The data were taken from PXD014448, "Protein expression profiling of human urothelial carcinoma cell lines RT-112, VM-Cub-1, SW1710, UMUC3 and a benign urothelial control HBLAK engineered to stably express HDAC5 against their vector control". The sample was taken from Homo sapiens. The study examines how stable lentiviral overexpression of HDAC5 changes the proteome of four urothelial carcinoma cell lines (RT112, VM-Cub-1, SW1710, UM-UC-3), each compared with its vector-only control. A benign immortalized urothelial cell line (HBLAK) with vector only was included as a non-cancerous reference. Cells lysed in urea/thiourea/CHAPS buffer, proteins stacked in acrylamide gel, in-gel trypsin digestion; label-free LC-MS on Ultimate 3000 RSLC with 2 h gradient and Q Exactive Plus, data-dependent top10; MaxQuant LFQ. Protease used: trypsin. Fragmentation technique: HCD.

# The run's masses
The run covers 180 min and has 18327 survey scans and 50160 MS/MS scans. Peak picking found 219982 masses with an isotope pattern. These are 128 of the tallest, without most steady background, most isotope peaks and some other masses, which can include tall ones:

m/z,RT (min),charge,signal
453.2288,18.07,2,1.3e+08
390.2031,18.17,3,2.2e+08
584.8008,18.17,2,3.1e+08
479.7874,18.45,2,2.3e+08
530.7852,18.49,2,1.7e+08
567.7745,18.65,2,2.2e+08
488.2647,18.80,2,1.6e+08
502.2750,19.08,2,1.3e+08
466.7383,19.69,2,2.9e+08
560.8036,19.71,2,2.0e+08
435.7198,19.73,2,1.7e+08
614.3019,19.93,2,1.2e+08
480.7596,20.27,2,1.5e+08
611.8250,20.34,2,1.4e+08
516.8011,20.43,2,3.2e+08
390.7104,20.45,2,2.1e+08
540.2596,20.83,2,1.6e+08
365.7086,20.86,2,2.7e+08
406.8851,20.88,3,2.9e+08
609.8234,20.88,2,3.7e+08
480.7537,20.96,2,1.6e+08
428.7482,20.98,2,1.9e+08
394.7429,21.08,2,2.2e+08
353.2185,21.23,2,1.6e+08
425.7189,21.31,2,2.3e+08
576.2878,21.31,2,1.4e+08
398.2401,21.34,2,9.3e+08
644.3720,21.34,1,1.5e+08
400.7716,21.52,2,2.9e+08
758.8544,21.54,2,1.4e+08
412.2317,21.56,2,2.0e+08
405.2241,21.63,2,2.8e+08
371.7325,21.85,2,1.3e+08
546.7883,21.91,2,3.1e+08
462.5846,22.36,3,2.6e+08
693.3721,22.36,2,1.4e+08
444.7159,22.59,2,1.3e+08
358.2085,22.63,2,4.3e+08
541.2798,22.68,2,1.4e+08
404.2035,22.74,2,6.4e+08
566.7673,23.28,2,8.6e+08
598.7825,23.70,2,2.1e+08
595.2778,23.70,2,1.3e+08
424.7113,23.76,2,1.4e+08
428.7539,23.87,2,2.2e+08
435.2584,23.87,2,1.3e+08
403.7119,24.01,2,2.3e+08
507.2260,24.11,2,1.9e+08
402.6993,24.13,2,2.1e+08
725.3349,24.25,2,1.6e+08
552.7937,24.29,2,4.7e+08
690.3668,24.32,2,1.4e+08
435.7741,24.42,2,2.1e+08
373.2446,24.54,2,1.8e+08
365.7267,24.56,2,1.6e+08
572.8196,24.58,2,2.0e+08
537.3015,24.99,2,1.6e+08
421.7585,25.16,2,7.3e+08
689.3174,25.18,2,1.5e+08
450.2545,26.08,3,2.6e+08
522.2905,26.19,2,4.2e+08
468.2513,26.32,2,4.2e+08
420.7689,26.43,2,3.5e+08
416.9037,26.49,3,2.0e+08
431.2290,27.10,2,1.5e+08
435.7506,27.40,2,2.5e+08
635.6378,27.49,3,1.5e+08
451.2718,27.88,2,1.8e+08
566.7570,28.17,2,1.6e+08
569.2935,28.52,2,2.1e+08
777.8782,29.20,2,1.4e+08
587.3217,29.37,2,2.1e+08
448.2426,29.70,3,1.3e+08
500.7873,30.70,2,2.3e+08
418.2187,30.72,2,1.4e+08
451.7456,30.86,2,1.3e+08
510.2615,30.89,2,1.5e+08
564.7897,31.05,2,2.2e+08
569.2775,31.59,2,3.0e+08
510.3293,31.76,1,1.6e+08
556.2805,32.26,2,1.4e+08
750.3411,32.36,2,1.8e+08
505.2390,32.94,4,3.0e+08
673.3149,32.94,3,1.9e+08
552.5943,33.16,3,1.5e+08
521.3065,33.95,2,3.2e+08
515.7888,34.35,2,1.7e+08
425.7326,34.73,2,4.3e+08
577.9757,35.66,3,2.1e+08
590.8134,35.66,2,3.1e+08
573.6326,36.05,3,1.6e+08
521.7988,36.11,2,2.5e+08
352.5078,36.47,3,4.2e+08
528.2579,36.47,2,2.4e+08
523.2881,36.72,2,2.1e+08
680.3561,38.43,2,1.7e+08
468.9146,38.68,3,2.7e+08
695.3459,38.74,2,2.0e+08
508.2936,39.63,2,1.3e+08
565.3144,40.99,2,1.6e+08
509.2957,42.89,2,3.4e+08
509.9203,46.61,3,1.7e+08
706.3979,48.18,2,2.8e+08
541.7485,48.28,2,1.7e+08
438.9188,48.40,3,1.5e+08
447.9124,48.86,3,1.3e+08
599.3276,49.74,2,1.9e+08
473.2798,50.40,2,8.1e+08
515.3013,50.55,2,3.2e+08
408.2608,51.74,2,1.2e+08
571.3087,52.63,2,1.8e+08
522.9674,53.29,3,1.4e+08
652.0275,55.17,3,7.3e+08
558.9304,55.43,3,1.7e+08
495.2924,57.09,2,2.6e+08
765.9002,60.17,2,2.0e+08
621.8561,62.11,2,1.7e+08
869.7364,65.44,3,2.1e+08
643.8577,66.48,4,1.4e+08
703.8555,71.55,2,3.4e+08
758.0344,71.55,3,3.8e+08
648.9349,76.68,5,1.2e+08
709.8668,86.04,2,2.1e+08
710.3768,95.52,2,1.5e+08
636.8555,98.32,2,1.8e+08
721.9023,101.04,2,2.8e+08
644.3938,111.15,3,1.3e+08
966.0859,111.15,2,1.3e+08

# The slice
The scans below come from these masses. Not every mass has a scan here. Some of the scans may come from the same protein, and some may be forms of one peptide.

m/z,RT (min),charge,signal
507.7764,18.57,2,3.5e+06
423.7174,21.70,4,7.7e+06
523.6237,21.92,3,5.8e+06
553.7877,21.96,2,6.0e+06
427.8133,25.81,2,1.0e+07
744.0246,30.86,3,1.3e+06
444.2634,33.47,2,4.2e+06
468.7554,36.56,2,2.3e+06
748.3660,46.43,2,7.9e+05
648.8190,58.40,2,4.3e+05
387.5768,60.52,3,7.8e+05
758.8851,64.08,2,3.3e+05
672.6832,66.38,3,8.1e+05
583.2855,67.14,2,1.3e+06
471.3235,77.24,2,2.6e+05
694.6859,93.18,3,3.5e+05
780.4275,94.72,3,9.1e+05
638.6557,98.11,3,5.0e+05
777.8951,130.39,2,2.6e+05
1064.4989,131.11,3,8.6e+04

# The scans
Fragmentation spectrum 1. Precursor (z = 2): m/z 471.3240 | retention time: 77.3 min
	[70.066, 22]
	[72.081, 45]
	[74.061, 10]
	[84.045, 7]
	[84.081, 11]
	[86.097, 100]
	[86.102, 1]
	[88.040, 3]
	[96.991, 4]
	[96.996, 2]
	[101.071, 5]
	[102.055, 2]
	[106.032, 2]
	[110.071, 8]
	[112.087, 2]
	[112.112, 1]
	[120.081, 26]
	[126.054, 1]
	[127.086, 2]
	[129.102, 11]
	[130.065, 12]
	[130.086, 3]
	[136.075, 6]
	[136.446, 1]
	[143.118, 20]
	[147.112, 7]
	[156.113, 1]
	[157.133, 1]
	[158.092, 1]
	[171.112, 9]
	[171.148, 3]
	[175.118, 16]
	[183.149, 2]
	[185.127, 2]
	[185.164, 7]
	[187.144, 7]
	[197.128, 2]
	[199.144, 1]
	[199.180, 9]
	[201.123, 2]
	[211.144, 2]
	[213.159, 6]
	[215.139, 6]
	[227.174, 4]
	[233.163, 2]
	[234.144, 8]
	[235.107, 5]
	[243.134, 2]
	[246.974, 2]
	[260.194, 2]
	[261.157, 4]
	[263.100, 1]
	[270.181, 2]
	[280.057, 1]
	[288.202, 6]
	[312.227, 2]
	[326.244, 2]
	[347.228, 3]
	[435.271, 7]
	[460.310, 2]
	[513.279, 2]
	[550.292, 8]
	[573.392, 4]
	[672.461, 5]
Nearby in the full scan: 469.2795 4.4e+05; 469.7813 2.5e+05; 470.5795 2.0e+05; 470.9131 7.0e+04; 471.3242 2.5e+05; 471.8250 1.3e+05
Peaks accounted for: {"147.112": "y1 +K", "234.144": "y2 +S", "347.228": "y3 +I", "460.310": "y4 +L", "573.392": "y5 +L", "672.461": "y6 +V", "171.112": "b2 +GL", "270.181": "b3 +V", "129.102": "y1-H2O", "130.086": "y1-NH3", "143.118": "a2", "171.148": "internal VV-CO", "185.164": "internal LV-CO", "199.144": "internal VV", "199.180": "internal LL-CO", "201.123": "internal IS", "213.159": "internal LV", "227.174": "internal LL", "312.227": "internal LVV", "326.244": "internal VLL", "72.081": "Imm-V", "84.081": "Imm-K-NH3", "86.097": "Imm-L/I"}
Match: GLVVLLISK, 0.99

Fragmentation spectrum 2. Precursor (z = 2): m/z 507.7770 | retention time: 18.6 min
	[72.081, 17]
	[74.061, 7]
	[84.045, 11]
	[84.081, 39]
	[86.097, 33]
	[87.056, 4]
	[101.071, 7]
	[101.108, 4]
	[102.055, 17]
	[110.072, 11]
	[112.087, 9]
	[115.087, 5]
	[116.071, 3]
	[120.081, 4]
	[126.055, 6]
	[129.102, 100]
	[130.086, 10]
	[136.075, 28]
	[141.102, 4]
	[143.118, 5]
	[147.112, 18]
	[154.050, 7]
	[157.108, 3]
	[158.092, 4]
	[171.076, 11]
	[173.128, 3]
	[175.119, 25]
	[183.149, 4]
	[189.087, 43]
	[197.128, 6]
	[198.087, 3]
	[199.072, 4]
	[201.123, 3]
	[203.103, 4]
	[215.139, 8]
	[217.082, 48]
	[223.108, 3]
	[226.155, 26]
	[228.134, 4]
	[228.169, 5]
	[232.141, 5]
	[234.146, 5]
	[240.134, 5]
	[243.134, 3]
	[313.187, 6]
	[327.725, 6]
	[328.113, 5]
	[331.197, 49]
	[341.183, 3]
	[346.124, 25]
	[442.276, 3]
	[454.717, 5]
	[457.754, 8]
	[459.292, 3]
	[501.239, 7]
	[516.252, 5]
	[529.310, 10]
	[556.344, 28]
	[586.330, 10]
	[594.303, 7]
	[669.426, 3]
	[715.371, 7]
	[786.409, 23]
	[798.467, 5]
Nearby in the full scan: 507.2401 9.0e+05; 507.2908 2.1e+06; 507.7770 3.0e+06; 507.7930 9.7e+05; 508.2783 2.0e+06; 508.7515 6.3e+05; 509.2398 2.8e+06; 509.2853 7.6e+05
Peaks accounted for: {"147.112": "y1 +K", "234.146": "y2 +S", "331.197": "y3 +P", "459.292": "y4 +K", "556.344": "y5 +P", "669.426": "y6 +I", "798.467": "y7 +E", "217.082": "b2 +SE", "346.124": "b3 +E", "129.102": "y1-H2O", "130.086": "y1-NH3", "313.187": "y3-H2O", "199.072": "b2-H2O", "328.113": "b3-H2O", "189.087": "a2", "84.045": "Imm-E-H2O", "84.081": "Imm-K-NH3", "86.097": "Imm-L/I", "101.108": "Imm-K", "102.055": "Imm-E"}
Match: SEEIPKPSK, 0.99

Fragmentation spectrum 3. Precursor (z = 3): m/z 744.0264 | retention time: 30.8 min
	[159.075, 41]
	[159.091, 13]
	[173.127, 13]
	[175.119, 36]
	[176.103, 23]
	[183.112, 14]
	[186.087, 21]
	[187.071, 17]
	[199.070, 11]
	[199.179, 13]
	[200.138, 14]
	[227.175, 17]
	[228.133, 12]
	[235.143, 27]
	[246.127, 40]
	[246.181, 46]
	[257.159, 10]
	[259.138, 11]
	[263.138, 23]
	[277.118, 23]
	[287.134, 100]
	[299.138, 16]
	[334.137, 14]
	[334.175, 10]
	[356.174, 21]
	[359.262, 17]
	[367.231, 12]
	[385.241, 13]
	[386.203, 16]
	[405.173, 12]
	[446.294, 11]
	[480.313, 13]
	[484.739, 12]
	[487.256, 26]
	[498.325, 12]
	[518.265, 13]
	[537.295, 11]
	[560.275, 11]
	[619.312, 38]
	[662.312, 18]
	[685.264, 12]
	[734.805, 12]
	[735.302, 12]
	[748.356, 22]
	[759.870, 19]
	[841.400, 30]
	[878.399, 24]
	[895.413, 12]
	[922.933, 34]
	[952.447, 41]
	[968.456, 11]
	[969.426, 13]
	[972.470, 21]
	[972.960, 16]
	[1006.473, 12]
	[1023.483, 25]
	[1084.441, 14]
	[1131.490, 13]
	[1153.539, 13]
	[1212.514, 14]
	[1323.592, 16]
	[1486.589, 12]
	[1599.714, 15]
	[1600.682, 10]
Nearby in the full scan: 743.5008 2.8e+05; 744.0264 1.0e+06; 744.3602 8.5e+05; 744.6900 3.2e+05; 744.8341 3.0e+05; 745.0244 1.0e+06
Peaks accounted for: {"246.181": "y2 +VK", "359.262": "y3 +L", "537.295": "y10(2+)", "759.870": "y14(2+)", "841.400": "y15(2+) +Y", "922.933": "y16(2+) +Y", "972.470": "y17(2+) +V", "159.075": "b2 +TG", "287.134": "b3 +Q", "386.203": "b4 +V", "259.138": "a3"}
Match: TGQVYYNTDDEREGGSVLVK, 0.90

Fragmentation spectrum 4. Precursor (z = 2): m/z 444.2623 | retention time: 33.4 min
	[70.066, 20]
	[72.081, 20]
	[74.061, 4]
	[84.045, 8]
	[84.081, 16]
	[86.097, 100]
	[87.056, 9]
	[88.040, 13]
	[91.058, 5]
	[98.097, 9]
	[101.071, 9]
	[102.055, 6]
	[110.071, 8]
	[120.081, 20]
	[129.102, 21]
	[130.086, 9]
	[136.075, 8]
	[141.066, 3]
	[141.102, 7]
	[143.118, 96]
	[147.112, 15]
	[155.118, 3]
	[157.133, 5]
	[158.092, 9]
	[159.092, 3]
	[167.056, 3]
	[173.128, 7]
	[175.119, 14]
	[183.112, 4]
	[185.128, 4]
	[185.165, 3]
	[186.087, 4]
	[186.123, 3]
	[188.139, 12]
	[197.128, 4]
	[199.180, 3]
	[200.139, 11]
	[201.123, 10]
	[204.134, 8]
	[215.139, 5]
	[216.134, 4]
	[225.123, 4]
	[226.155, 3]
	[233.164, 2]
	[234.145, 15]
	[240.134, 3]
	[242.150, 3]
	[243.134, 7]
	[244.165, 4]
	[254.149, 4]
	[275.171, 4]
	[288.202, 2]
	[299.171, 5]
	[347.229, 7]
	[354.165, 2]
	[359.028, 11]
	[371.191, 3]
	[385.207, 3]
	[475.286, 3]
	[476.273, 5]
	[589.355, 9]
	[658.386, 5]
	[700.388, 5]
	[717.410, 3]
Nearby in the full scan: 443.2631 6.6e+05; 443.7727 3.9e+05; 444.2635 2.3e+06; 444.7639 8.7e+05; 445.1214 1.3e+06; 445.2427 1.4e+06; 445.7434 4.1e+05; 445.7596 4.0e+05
Peaks accounted for: {"147.112": "y1 +K", "234.145": "y2 +S", "347.229": "y3 +L", "476.273": "y4 +E", "589.355": "y5 +L", "186.087": "b2 +GQ", "299.171": "b3 +L", "129.102": "y1-H2O", "130.086": "y1-NH3", "216.134": "y2-H2O", "158.092": "a2", "84.045": "Imm-E-H2O", "84.081": "Imm-K-NH3", "86.097": "Imm-L/I", "101.071": "Imm-Q", "102.055": "Imm-E"}
Match: GQLLELSK, 0.99

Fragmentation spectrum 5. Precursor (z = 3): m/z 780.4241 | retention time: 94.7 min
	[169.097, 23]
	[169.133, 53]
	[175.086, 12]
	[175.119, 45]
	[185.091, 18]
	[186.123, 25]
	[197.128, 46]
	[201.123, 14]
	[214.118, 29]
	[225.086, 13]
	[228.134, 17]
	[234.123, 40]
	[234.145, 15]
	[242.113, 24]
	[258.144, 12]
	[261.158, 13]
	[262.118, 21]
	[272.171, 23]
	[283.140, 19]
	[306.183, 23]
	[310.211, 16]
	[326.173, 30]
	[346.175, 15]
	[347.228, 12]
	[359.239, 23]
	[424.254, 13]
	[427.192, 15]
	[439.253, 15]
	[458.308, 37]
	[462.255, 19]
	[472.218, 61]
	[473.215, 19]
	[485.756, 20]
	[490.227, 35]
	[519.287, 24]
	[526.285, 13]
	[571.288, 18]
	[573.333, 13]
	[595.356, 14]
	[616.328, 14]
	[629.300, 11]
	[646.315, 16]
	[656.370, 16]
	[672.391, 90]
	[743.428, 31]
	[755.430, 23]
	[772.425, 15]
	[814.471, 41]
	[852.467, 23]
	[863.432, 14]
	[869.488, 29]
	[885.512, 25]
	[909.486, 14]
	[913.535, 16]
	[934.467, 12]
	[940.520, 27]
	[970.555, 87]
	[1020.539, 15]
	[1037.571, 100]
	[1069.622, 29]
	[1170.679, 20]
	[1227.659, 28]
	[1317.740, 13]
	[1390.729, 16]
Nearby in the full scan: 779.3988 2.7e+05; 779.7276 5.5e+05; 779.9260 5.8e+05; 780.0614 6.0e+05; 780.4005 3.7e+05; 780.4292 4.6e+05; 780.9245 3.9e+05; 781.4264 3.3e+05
Peaks accounted for: {"175.119": "y1 +R", "852.467": "y10", "909.486": "y11 +G", "214.118": "b2 +[+57.0215]-GV", "186.123": "a2"}
Match: [+57.0215]-GVVGPGPAAIAALGGGGAGPPVVGGGGGR, 0.35 / LFVSDGVPGC[+57.0215]LPVLAAAGRARGR, 0.20

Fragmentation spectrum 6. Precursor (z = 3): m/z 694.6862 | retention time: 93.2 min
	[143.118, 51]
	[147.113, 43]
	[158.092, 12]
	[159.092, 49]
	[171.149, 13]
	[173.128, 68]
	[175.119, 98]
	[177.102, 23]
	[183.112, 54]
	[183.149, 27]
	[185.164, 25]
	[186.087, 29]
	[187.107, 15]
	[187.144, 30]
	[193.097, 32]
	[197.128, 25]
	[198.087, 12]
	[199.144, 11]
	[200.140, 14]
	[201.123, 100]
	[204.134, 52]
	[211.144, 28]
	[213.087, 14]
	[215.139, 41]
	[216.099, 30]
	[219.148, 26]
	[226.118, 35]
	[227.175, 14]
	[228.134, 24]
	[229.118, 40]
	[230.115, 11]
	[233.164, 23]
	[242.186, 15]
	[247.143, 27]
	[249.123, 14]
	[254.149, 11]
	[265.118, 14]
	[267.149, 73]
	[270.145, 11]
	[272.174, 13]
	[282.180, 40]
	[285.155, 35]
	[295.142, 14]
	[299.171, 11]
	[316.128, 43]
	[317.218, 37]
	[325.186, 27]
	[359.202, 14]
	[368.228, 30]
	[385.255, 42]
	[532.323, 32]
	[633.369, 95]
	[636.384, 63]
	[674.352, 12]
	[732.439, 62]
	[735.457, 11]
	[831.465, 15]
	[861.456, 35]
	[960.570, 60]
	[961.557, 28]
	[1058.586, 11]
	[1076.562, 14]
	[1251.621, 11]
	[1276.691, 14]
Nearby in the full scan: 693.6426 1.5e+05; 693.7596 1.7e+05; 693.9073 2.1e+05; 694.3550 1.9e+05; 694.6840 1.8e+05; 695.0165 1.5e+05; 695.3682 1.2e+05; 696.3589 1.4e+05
Peaks accounted for: {"175.119": "y1 +R", "385.255": "y3 +PI", "532.323": "y4 +F", "633.369": "y5 +T", "732.439": "y6 +V", "1076.562": "y9 +ESQ", "1276.691": "y11 +SL", "295.142": "b2 +FF", "158.092": "y1-NH3", "368.228": "y3-NH3", "267.149": "a2"}
Match: FFTLC[+57.0215]HSLESQVTFPIR, 0.99

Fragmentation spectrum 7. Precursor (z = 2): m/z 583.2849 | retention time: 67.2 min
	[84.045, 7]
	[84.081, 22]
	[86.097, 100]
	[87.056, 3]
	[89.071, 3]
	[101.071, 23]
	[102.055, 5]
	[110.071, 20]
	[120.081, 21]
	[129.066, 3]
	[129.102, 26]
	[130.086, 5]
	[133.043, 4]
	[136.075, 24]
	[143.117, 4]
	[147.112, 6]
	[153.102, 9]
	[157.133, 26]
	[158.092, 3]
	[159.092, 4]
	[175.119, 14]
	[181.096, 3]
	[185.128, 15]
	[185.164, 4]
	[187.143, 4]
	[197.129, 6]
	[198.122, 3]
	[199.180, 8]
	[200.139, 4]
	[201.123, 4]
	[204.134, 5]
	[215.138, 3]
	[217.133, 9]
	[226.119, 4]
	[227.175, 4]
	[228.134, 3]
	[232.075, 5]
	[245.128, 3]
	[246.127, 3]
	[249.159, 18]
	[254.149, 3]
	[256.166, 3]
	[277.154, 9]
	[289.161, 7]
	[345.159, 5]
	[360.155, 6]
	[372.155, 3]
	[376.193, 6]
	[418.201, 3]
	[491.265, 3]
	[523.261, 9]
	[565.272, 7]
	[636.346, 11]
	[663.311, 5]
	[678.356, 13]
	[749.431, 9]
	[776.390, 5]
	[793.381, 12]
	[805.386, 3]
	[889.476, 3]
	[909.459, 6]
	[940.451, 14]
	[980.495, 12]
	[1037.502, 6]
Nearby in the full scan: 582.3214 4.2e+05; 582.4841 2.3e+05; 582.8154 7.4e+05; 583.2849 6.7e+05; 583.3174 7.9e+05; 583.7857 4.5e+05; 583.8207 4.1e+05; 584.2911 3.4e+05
Peaks accounted for: {"175.119": "y1 +R", "289.161": "y2 +N", "418.201": "y3 +E", "565.272": "y4 +F", "678.356": "y5 +L", "793.381": "y6 +D", "940.451": "y7 +F", "1037.502": "y8 +P", "129.066": "b1 +[+57.0215]-A", "226.119": "b2 +P", "158.092": "y1-NH3", "101.071": "a1", "198.122": "a2", "360.155": "internal PFD", "84.045": "Imm-E-H2O", "86.097": "Imm-L/I", "87.056": "Imm-N", "102.055": "Imm-E", "120.081": "Imm-F"}
Match: [+57.0215]-APFDLFENR, 0.90

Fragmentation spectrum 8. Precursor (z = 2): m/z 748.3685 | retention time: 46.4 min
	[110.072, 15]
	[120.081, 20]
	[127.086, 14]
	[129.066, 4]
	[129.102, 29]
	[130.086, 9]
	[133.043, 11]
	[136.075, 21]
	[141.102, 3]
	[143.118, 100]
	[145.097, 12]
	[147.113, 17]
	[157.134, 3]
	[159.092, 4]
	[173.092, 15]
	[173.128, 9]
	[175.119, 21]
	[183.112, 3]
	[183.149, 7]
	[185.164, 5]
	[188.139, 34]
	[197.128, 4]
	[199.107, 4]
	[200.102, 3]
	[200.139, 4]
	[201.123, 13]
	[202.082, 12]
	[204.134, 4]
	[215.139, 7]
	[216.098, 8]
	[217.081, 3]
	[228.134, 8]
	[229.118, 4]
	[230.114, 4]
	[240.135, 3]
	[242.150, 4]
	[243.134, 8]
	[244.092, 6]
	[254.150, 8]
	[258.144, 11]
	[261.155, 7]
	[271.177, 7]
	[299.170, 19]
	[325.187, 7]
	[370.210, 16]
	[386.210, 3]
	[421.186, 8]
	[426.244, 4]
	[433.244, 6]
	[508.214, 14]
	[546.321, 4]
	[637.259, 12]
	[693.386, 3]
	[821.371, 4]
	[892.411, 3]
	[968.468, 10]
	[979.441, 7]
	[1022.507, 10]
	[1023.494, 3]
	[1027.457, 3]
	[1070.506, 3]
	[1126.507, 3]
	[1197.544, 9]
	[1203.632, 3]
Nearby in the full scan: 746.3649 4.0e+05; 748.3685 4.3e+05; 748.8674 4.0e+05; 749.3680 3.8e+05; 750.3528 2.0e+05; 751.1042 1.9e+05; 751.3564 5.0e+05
Peaks accounted for: {"147.113": "y1 +K", "261.155": "y2 +N", "421.186": "y3 +C[+57.0215]", "508.214": "y4 +S", "637.259": "y5 +E", "821.371": "y7 +AI", "892.411": "y8 +A", "979.441": "y9 +S", "1126.507": "y10 +F", "1197.544": "y11 +A", "299.170": "b2 +[+57.0215]-LQ", "370.210": "b3 +A", "129.102": "y1-H2O", "130.086": "y1-NH3", "143.118": "a1", "271.177": "a2", "230.114": "internal SAA", "120.081": "Imm-F", "133.043": "Imm-C(cam)"}
Match: [+57.0215]-LQAFSAAIESC[+57.0215]NK, 0.75

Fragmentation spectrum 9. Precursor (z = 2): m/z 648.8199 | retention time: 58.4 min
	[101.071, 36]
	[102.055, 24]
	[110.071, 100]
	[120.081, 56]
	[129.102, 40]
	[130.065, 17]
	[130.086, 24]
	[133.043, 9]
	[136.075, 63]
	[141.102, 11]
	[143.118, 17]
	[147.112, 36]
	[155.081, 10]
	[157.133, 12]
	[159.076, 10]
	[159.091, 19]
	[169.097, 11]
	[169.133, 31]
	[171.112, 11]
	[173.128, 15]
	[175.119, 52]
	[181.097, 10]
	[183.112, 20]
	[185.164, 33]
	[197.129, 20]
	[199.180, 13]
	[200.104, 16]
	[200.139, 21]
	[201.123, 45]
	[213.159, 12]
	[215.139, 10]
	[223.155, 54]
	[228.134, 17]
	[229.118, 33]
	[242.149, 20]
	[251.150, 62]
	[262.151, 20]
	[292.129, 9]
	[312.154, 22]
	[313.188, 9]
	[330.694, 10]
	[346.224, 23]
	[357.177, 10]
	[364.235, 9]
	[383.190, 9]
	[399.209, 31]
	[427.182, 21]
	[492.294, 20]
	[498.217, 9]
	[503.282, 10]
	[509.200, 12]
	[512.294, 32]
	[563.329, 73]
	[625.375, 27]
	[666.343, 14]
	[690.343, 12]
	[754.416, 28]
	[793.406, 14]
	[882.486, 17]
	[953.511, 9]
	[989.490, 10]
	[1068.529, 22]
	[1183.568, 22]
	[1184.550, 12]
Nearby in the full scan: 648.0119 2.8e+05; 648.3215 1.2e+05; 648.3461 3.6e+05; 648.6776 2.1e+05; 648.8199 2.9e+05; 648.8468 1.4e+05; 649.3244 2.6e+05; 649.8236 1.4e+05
Peaks accounted for: {"147.112": "y1 +K", "503.282": "y4 +NEL", "666.343": "y5 +Y", "1068.529": "y9", "229.118": "b2 +LD", "129.102": "y1-H2O", "130.086": "y1-NH3", "201.123": "a2", "102.055": "Imm-E", "136.075": "Imm-Y"}
Match: LDSSDIYNELK, 0.99

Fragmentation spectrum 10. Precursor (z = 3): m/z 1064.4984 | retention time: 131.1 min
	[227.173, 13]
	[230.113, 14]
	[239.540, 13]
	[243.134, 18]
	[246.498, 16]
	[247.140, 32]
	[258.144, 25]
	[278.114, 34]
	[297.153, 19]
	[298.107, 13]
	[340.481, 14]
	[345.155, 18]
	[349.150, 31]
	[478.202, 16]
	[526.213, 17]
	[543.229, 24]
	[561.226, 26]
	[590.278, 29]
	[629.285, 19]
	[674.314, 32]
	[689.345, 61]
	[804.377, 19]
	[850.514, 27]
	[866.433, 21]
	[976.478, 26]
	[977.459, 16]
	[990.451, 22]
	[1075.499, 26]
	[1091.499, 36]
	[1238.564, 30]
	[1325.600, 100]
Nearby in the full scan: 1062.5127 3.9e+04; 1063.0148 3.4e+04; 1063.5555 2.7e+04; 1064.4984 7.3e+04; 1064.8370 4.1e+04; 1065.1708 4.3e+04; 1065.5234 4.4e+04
Peaks accounted for: {"590.278": "y5", "689.345": "y6 +V", "804.377": "y7 +D", "990.451": "y8 +W", "1091.499": "y9 +T", "1238.564": "y10 +F", "1325.600": "y11 +S", "976.478": "b9", "561.226": "b5-H2O", "674.314": "b6-H2O", "243.134": "internal IE", "258.144": "internal AVS", "278.114": "internal YN", "349.150": "internal SFN"}
Match: ESFNTIGNIEEIAYNAVSFTWDVNEEAK selected as M+1, 0.45 / ESFNTIGN[+0.9840]IEEIAYNAVSFTWDVNEEAK, 0.35 / ESFNTIGNIEEIAYN[+0.9840]AVSFTWDVNEEAK, 0.05

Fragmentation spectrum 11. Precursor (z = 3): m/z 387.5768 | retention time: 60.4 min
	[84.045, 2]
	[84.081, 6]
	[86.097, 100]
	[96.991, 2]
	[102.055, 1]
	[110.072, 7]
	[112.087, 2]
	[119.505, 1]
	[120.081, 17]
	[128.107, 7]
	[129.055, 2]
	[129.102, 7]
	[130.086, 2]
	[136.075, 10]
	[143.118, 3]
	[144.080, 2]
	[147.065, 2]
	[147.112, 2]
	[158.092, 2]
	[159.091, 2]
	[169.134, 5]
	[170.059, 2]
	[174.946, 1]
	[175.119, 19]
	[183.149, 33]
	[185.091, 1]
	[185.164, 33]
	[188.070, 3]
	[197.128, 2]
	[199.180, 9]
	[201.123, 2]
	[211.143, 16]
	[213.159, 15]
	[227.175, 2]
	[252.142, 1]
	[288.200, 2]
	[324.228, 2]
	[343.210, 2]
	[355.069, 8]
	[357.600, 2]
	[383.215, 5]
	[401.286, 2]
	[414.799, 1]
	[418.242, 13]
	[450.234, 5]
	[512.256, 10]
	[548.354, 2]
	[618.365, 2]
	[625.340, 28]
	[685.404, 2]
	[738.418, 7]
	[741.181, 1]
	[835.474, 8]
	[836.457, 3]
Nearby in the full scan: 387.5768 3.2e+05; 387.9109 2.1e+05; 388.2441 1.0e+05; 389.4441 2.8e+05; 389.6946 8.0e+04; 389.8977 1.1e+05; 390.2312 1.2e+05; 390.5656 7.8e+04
Peaks accounted for: {"175.119": "y1 +R", "383.215": "y3 +AH", "512.256": "y4 +E", "625.340": "y5 +L", "738.418": "y6 +I", "835.474": "y7 +P", "418.242": "y7(2+)", "213.159": "b2 +LV", "158.092": "y1-NH3", "185.164": "a2", "183.149": "internal IP-CO", "199.180": "internal IL-CO", "211.143": "internal IP", "227.175": "internal IL", "324.228": "internal IPI", "84.045": "Imm-E-H2O", "86.097": "Imm-L/I", "102.055": "Imm-E", "110.072": "Imm-H", "112.087": "Imm-R-NH3"}
Match: LVIPILEAHR, 0.99

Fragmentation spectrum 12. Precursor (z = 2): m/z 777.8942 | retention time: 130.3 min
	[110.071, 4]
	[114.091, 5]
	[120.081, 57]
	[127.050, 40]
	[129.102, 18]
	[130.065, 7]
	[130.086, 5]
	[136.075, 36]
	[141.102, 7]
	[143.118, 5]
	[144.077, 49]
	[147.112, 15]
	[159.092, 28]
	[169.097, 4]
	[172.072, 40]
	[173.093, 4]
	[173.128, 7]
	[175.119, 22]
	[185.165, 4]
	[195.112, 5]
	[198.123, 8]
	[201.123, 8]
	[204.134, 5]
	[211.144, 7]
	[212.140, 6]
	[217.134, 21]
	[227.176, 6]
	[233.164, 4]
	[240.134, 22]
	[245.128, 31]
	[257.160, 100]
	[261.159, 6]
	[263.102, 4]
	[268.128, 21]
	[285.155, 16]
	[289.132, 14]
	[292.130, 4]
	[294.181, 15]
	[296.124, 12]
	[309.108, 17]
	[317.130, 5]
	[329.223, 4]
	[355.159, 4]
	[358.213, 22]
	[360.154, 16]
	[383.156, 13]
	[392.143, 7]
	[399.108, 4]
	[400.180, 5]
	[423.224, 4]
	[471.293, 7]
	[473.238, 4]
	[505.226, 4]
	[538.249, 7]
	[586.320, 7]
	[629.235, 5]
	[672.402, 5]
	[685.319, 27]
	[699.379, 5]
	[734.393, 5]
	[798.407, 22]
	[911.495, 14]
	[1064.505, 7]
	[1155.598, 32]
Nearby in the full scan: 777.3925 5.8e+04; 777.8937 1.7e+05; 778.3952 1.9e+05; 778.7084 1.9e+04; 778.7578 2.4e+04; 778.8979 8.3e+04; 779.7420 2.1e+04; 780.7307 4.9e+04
Peaks accounted for: {"147.112": "y1 +K", "294.181": "y2 +F", "423.224": "y3 +E", "538.249": "y4 +D", "685.319": "y5 +F", "798.407": "y6 +L", "911.495": "y7 +L", "1155.598": "y9 +PF", "172.072": "b1 +[+57.0215]-N", "285.155": "b2 +L", "400.180": "b3 +D", "129.102": "y1-H2O", "130.086": "y1-NH3", "268.128": "b2-NH3", "383.156": "b3-NH3", "144.077": "a1", "257.160": "a2", "217.134": "internal PF-CO", "227.176": "internal LL", "233.164": "internal FL-CO", "245.128": "internal PF", "261.159": "internal FL", "263.102": "internal FD", "358.213": "internal PFL", "360.154": "internal DPF", "392.143": "internal FDE", "471.293": "internal PFLL", "473.238": "internal LDPF", "505.226": "internal LFDE", "120.081": "Imm-F"}
Match: [+57.0215]-NLDPFLLFDEFK, 0.80

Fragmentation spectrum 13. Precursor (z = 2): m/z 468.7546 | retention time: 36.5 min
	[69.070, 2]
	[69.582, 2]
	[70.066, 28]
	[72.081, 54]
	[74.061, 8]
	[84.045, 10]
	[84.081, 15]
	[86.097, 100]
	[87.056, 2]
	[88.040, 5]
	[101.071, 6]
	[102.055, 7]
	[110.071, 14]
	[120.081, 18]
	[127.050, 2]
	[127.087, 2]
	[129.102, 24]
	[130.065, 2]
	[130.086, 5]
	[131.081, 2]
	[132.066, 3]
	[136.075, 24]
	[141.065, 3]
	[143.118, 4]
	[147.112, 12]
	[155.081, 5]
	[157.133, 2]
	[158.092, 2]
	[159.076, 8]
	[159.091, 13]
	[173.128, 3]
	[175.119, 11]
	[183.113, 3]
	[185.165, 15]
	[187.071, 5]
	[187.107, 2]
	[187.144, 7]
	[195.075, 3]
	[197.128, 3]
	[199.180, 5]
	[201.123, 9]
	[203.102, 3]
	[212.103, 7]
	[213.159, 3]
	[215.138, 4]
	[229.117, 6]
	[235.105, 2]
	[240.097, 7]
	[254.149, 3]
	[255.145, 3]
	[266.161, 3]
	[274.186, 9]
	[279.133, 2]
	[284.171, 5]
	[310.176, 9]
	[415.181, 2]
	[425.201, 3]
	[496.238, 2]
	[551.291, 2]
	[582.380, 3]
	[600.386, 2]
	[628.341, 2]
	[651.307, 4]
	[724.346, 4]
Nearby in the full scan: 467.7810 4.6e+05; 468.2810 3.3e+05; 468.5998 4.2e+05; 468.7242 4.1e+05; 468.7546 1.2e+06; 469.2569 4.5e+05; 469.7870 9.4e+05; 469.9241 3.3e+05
Peaks accounted for: {"147.112": "y1 +K", "310.176": "y2 +Y", "425.201": "y3 +D", "496.238": "y4 +A", "724.346": "y6 +DI", "213.159": "b2 +VL", "129.102": "y1-H2O", "130.086": "y1-NH3", "185.165": "a2", "159.076": "internal AD-CO", "187.071": "internal AD", "201.123": "internal LD-CO", "229.117": "internal LD", "415.181": "internal DIAD", "72.081": "Imm-V", "84.081": "Imm-K-NH3", "86.097": "Imm-L/I", "88.040": "Imm-D", "136.075": "Imm-Y"}
Match: VLDIADYK, 0.99

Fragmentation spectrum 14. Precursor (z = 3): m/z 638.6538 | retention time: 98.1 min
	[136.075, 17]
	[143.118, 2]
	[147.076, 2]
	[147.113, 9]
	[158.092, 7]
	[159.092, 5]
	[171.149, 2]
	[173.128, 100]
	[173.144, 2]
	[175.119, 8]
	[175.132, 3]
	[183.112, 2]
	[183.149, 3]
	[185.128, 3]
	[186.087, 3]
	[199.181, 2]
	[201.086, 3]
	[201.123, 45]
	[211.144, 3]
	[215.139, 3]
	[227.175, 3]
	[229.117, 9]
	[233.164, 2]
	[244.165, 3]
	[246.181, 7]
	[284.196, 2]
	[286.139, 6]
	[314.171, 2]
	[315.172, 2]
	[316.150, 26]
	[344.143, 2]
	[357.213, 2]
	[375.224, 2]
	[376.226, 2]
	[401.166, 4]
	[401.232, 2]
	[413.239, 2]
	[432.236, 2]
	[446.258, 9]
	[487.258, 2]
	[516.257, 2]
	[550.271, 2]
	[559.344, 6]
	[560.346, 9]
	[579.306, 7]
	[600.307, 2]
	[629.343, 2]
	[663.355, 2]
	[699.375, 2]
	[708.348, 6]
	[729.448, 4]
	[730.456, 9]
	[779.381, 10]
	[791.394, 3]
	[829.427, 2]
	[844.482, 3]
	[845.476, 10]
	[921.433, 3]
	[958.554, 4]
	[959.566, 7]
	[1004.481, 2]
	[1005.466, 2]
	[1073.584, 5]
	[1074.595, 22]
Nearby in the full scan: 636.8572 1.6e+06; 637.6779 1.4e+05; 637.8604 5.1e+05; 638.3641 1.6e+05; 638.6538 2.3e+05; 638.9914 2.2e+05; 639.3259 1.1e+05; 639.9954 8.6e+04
Peaks accounted for: {"175.119": "y1 +R", "432.236": "y3 +WA", "579.306": "y4 +F", "708.348": "y5 +E", "779.381": "y6 +A", "186.087": "b2 +[+57.0215]-GA", "550.271": "b5 +NLH", "663.355": "b6 +L", "921.433": "b8 +EE", "1004.481": "b9-H2O", "1005.466": "b9-NH3", "158.092": "a2", "159.092": "Imm-W"}
Match: [+57.0215]-GANLHLEETLAEFWAR, 0.40

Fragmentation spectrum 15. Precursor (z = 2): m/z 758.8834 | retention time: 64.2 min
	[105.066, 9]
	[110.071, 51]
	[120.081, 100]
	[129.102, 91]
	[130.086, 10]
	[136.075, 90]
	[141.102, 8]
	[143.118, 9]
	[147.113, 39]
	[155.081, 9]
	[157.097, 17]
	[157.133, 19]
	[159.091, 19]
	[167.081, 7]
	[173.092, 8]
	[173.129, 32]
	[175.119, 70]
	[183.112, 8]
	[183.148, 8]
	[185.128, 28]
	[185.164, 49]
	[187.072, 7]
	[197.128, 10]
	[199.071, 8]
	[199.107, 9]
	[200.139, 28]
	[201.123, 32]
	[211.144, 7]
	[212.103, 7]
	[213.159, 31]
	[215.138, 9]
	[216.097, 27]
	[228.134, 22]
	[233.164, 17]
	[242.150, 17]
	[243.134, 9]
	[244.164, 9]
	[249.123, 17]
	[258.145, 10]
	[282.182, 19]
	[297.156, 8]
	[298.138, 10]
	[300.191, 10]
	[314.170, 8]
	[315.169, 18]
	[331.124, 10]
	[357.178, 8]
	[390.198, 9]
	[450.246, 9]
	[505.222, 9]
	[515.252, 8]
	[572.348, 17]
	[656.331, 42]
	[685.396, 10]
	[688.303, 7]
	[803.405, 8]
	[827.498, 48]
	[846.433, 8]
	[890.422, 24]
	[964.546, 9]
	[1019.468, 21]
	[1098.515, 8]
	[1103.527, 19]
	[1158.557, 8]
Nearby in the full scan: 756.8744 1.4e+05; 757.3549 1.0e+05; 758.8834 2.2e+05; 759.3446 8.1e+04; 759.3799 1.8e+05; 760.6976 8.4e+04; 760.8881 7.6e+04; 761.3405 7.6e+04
Peaks accounted for: {"175.119": "y1 +R", "656.331": "y6", "803.405": "y7 +F", "890.422": "y8 +S", "1019.468": "y9 +E", "185.128": "b2 +AL", "314.170": "b3 +E", "157.133": "a2", "120.081": "Imm-F"}
Match: ALEALESFPPSEAR, 0.99

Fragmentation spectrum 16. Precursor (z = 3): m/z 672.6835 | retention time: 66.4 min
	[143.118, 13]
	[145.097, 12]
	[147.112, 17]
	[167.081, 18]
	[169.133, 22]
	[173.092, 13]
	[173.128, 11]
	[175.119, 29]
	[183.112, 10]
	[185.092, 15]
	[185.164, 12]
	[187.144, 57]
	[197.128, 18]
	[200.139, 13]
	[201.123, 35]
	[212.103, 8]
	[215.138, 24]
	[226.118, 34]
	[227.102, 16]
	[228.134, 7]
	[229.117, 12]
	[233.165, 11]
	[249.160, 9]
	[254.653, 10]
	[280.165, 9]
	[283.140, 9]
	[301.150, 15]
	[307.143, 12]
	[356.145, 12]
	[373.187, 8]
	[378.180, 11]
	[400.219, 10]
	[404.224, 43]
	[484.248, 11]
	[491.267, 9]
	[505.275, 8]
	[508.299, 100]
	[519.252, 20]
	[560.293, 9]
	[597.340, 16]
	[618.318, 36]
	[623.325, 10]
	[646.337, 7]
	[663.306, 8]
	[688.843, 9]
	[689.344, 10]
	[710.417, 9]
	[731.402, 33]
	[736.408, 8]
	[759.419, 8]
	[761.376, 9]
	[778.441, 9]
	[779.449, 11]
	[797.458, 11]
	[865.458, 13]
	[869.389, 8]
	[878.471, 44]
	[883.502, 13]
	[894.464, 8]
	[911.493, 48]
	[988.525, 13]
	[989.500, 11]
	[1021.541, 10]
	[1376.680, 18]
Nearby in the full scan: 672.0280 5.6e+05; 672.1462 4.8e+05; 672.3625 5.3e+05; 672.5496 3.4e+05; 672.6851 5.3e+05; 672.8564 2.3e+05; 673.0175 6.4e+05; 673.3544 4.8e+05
Peaks accounted for: {"175.119": "y1 +R", "508.299": "y4 +PHV", "254.653": "y4(2+)", "623.325": "y5 +D", "736.408": "y6 +L", "865.458": "y7 +E", "1021.541": "y9 +GV", "1376.680": "y12 +PEE", "688.843": "y12(2+)", "215.138": "b2 +TL", "491.267": "y4-NH3", "197.128": "b2-H2O", "187.144": "a2", "356.145": "internal PEE", "689.344": "y12(2+) iso1"}
Match: TLQPSLPEEGVELDPHVR, 0.90
Likely co-fragmented peptide: RPTELLSNPQFIVDGATR (3+, m/z 672.03): y4 404.224, b4 484.248, y5 519.252, y6 618.318, b6 710.417, y7 731.402, y8 878.471, b8 911.493

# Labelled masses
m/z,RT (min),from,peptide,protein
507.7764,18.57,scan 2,SEEIPKPSK,PIR
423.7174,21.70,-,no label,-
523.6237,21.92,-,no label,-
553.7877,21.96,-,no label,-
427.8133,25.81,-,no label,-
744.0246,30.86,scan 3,TGQVYYNTDDEREGGSVLVK,GRHL2
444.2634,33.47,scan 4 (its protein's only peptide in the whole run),GQLLELSK,KAT6B (rests on one peptide)
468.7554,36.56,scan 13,VLDIADYK,GRHL2
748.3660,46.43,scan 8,[+57.0215]-LQAFSAAIESC[+57.0215]NK (uncertain),"FKBP4, if the peptide is right"
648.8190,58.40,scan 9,LDSSDIYNELK,TPP2
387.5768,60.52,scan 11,LVIPILEAHR,DOCK8
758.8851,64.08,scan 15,ALEALESFPPSEAR,PDSS2
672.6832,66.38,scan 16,TLQPSLPEEGVELDPHVR,DOCK8
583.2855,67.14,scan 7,[+57.0215]-APFDLFENR,HSP90AA1
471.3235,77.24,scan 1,GLVVLLISK,PDSS2
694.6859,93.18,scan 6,FFTLC[+57.0215]HSLESQVTFPIR,DOCK8
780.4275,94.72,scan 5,[+57.0215]-GVVGPGPAAIAALGGGGAGPPVVGGGGGR (only a guess),"OSBP, if the peptide is right"
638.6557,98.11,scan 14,[+57.0215]-GANLHLEETLAEFWAR (only a guess),"GPC1, if the peptide is right"
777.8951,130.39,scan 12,[+57.0215]-NLDPFLLFDEFK (uncertain),"PIR, if the peptide is right"
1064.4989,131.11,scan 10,ESFNTIGNIEEIAYNAVSFTWDVNEEAK selected as M+1 (uncertain),GRHL2

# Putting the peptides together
- Scans 1 and 15: 2 peptides of All trans-polyprenyl-diphosphate synthase PDSS2 (PDSS2, Q86YH6). These scans cover residues 113-121 and 372-385 of its 399 residues.
- Scans 3, 10 and 13: 3 peptides of Grainyhead-like protein 2 homolog (GRHL2, Q6ISB3). These scans cover residues 331-366 and 493-512 of its 625 residues.
- Scans 6, 11 and 16: 3 peptides of Dedicator of cytokinesis protein 8 (DOCK8, Q8NF50). These scans cover residues 102-119, 742-758 and 1754-1763 of its 2099 residues.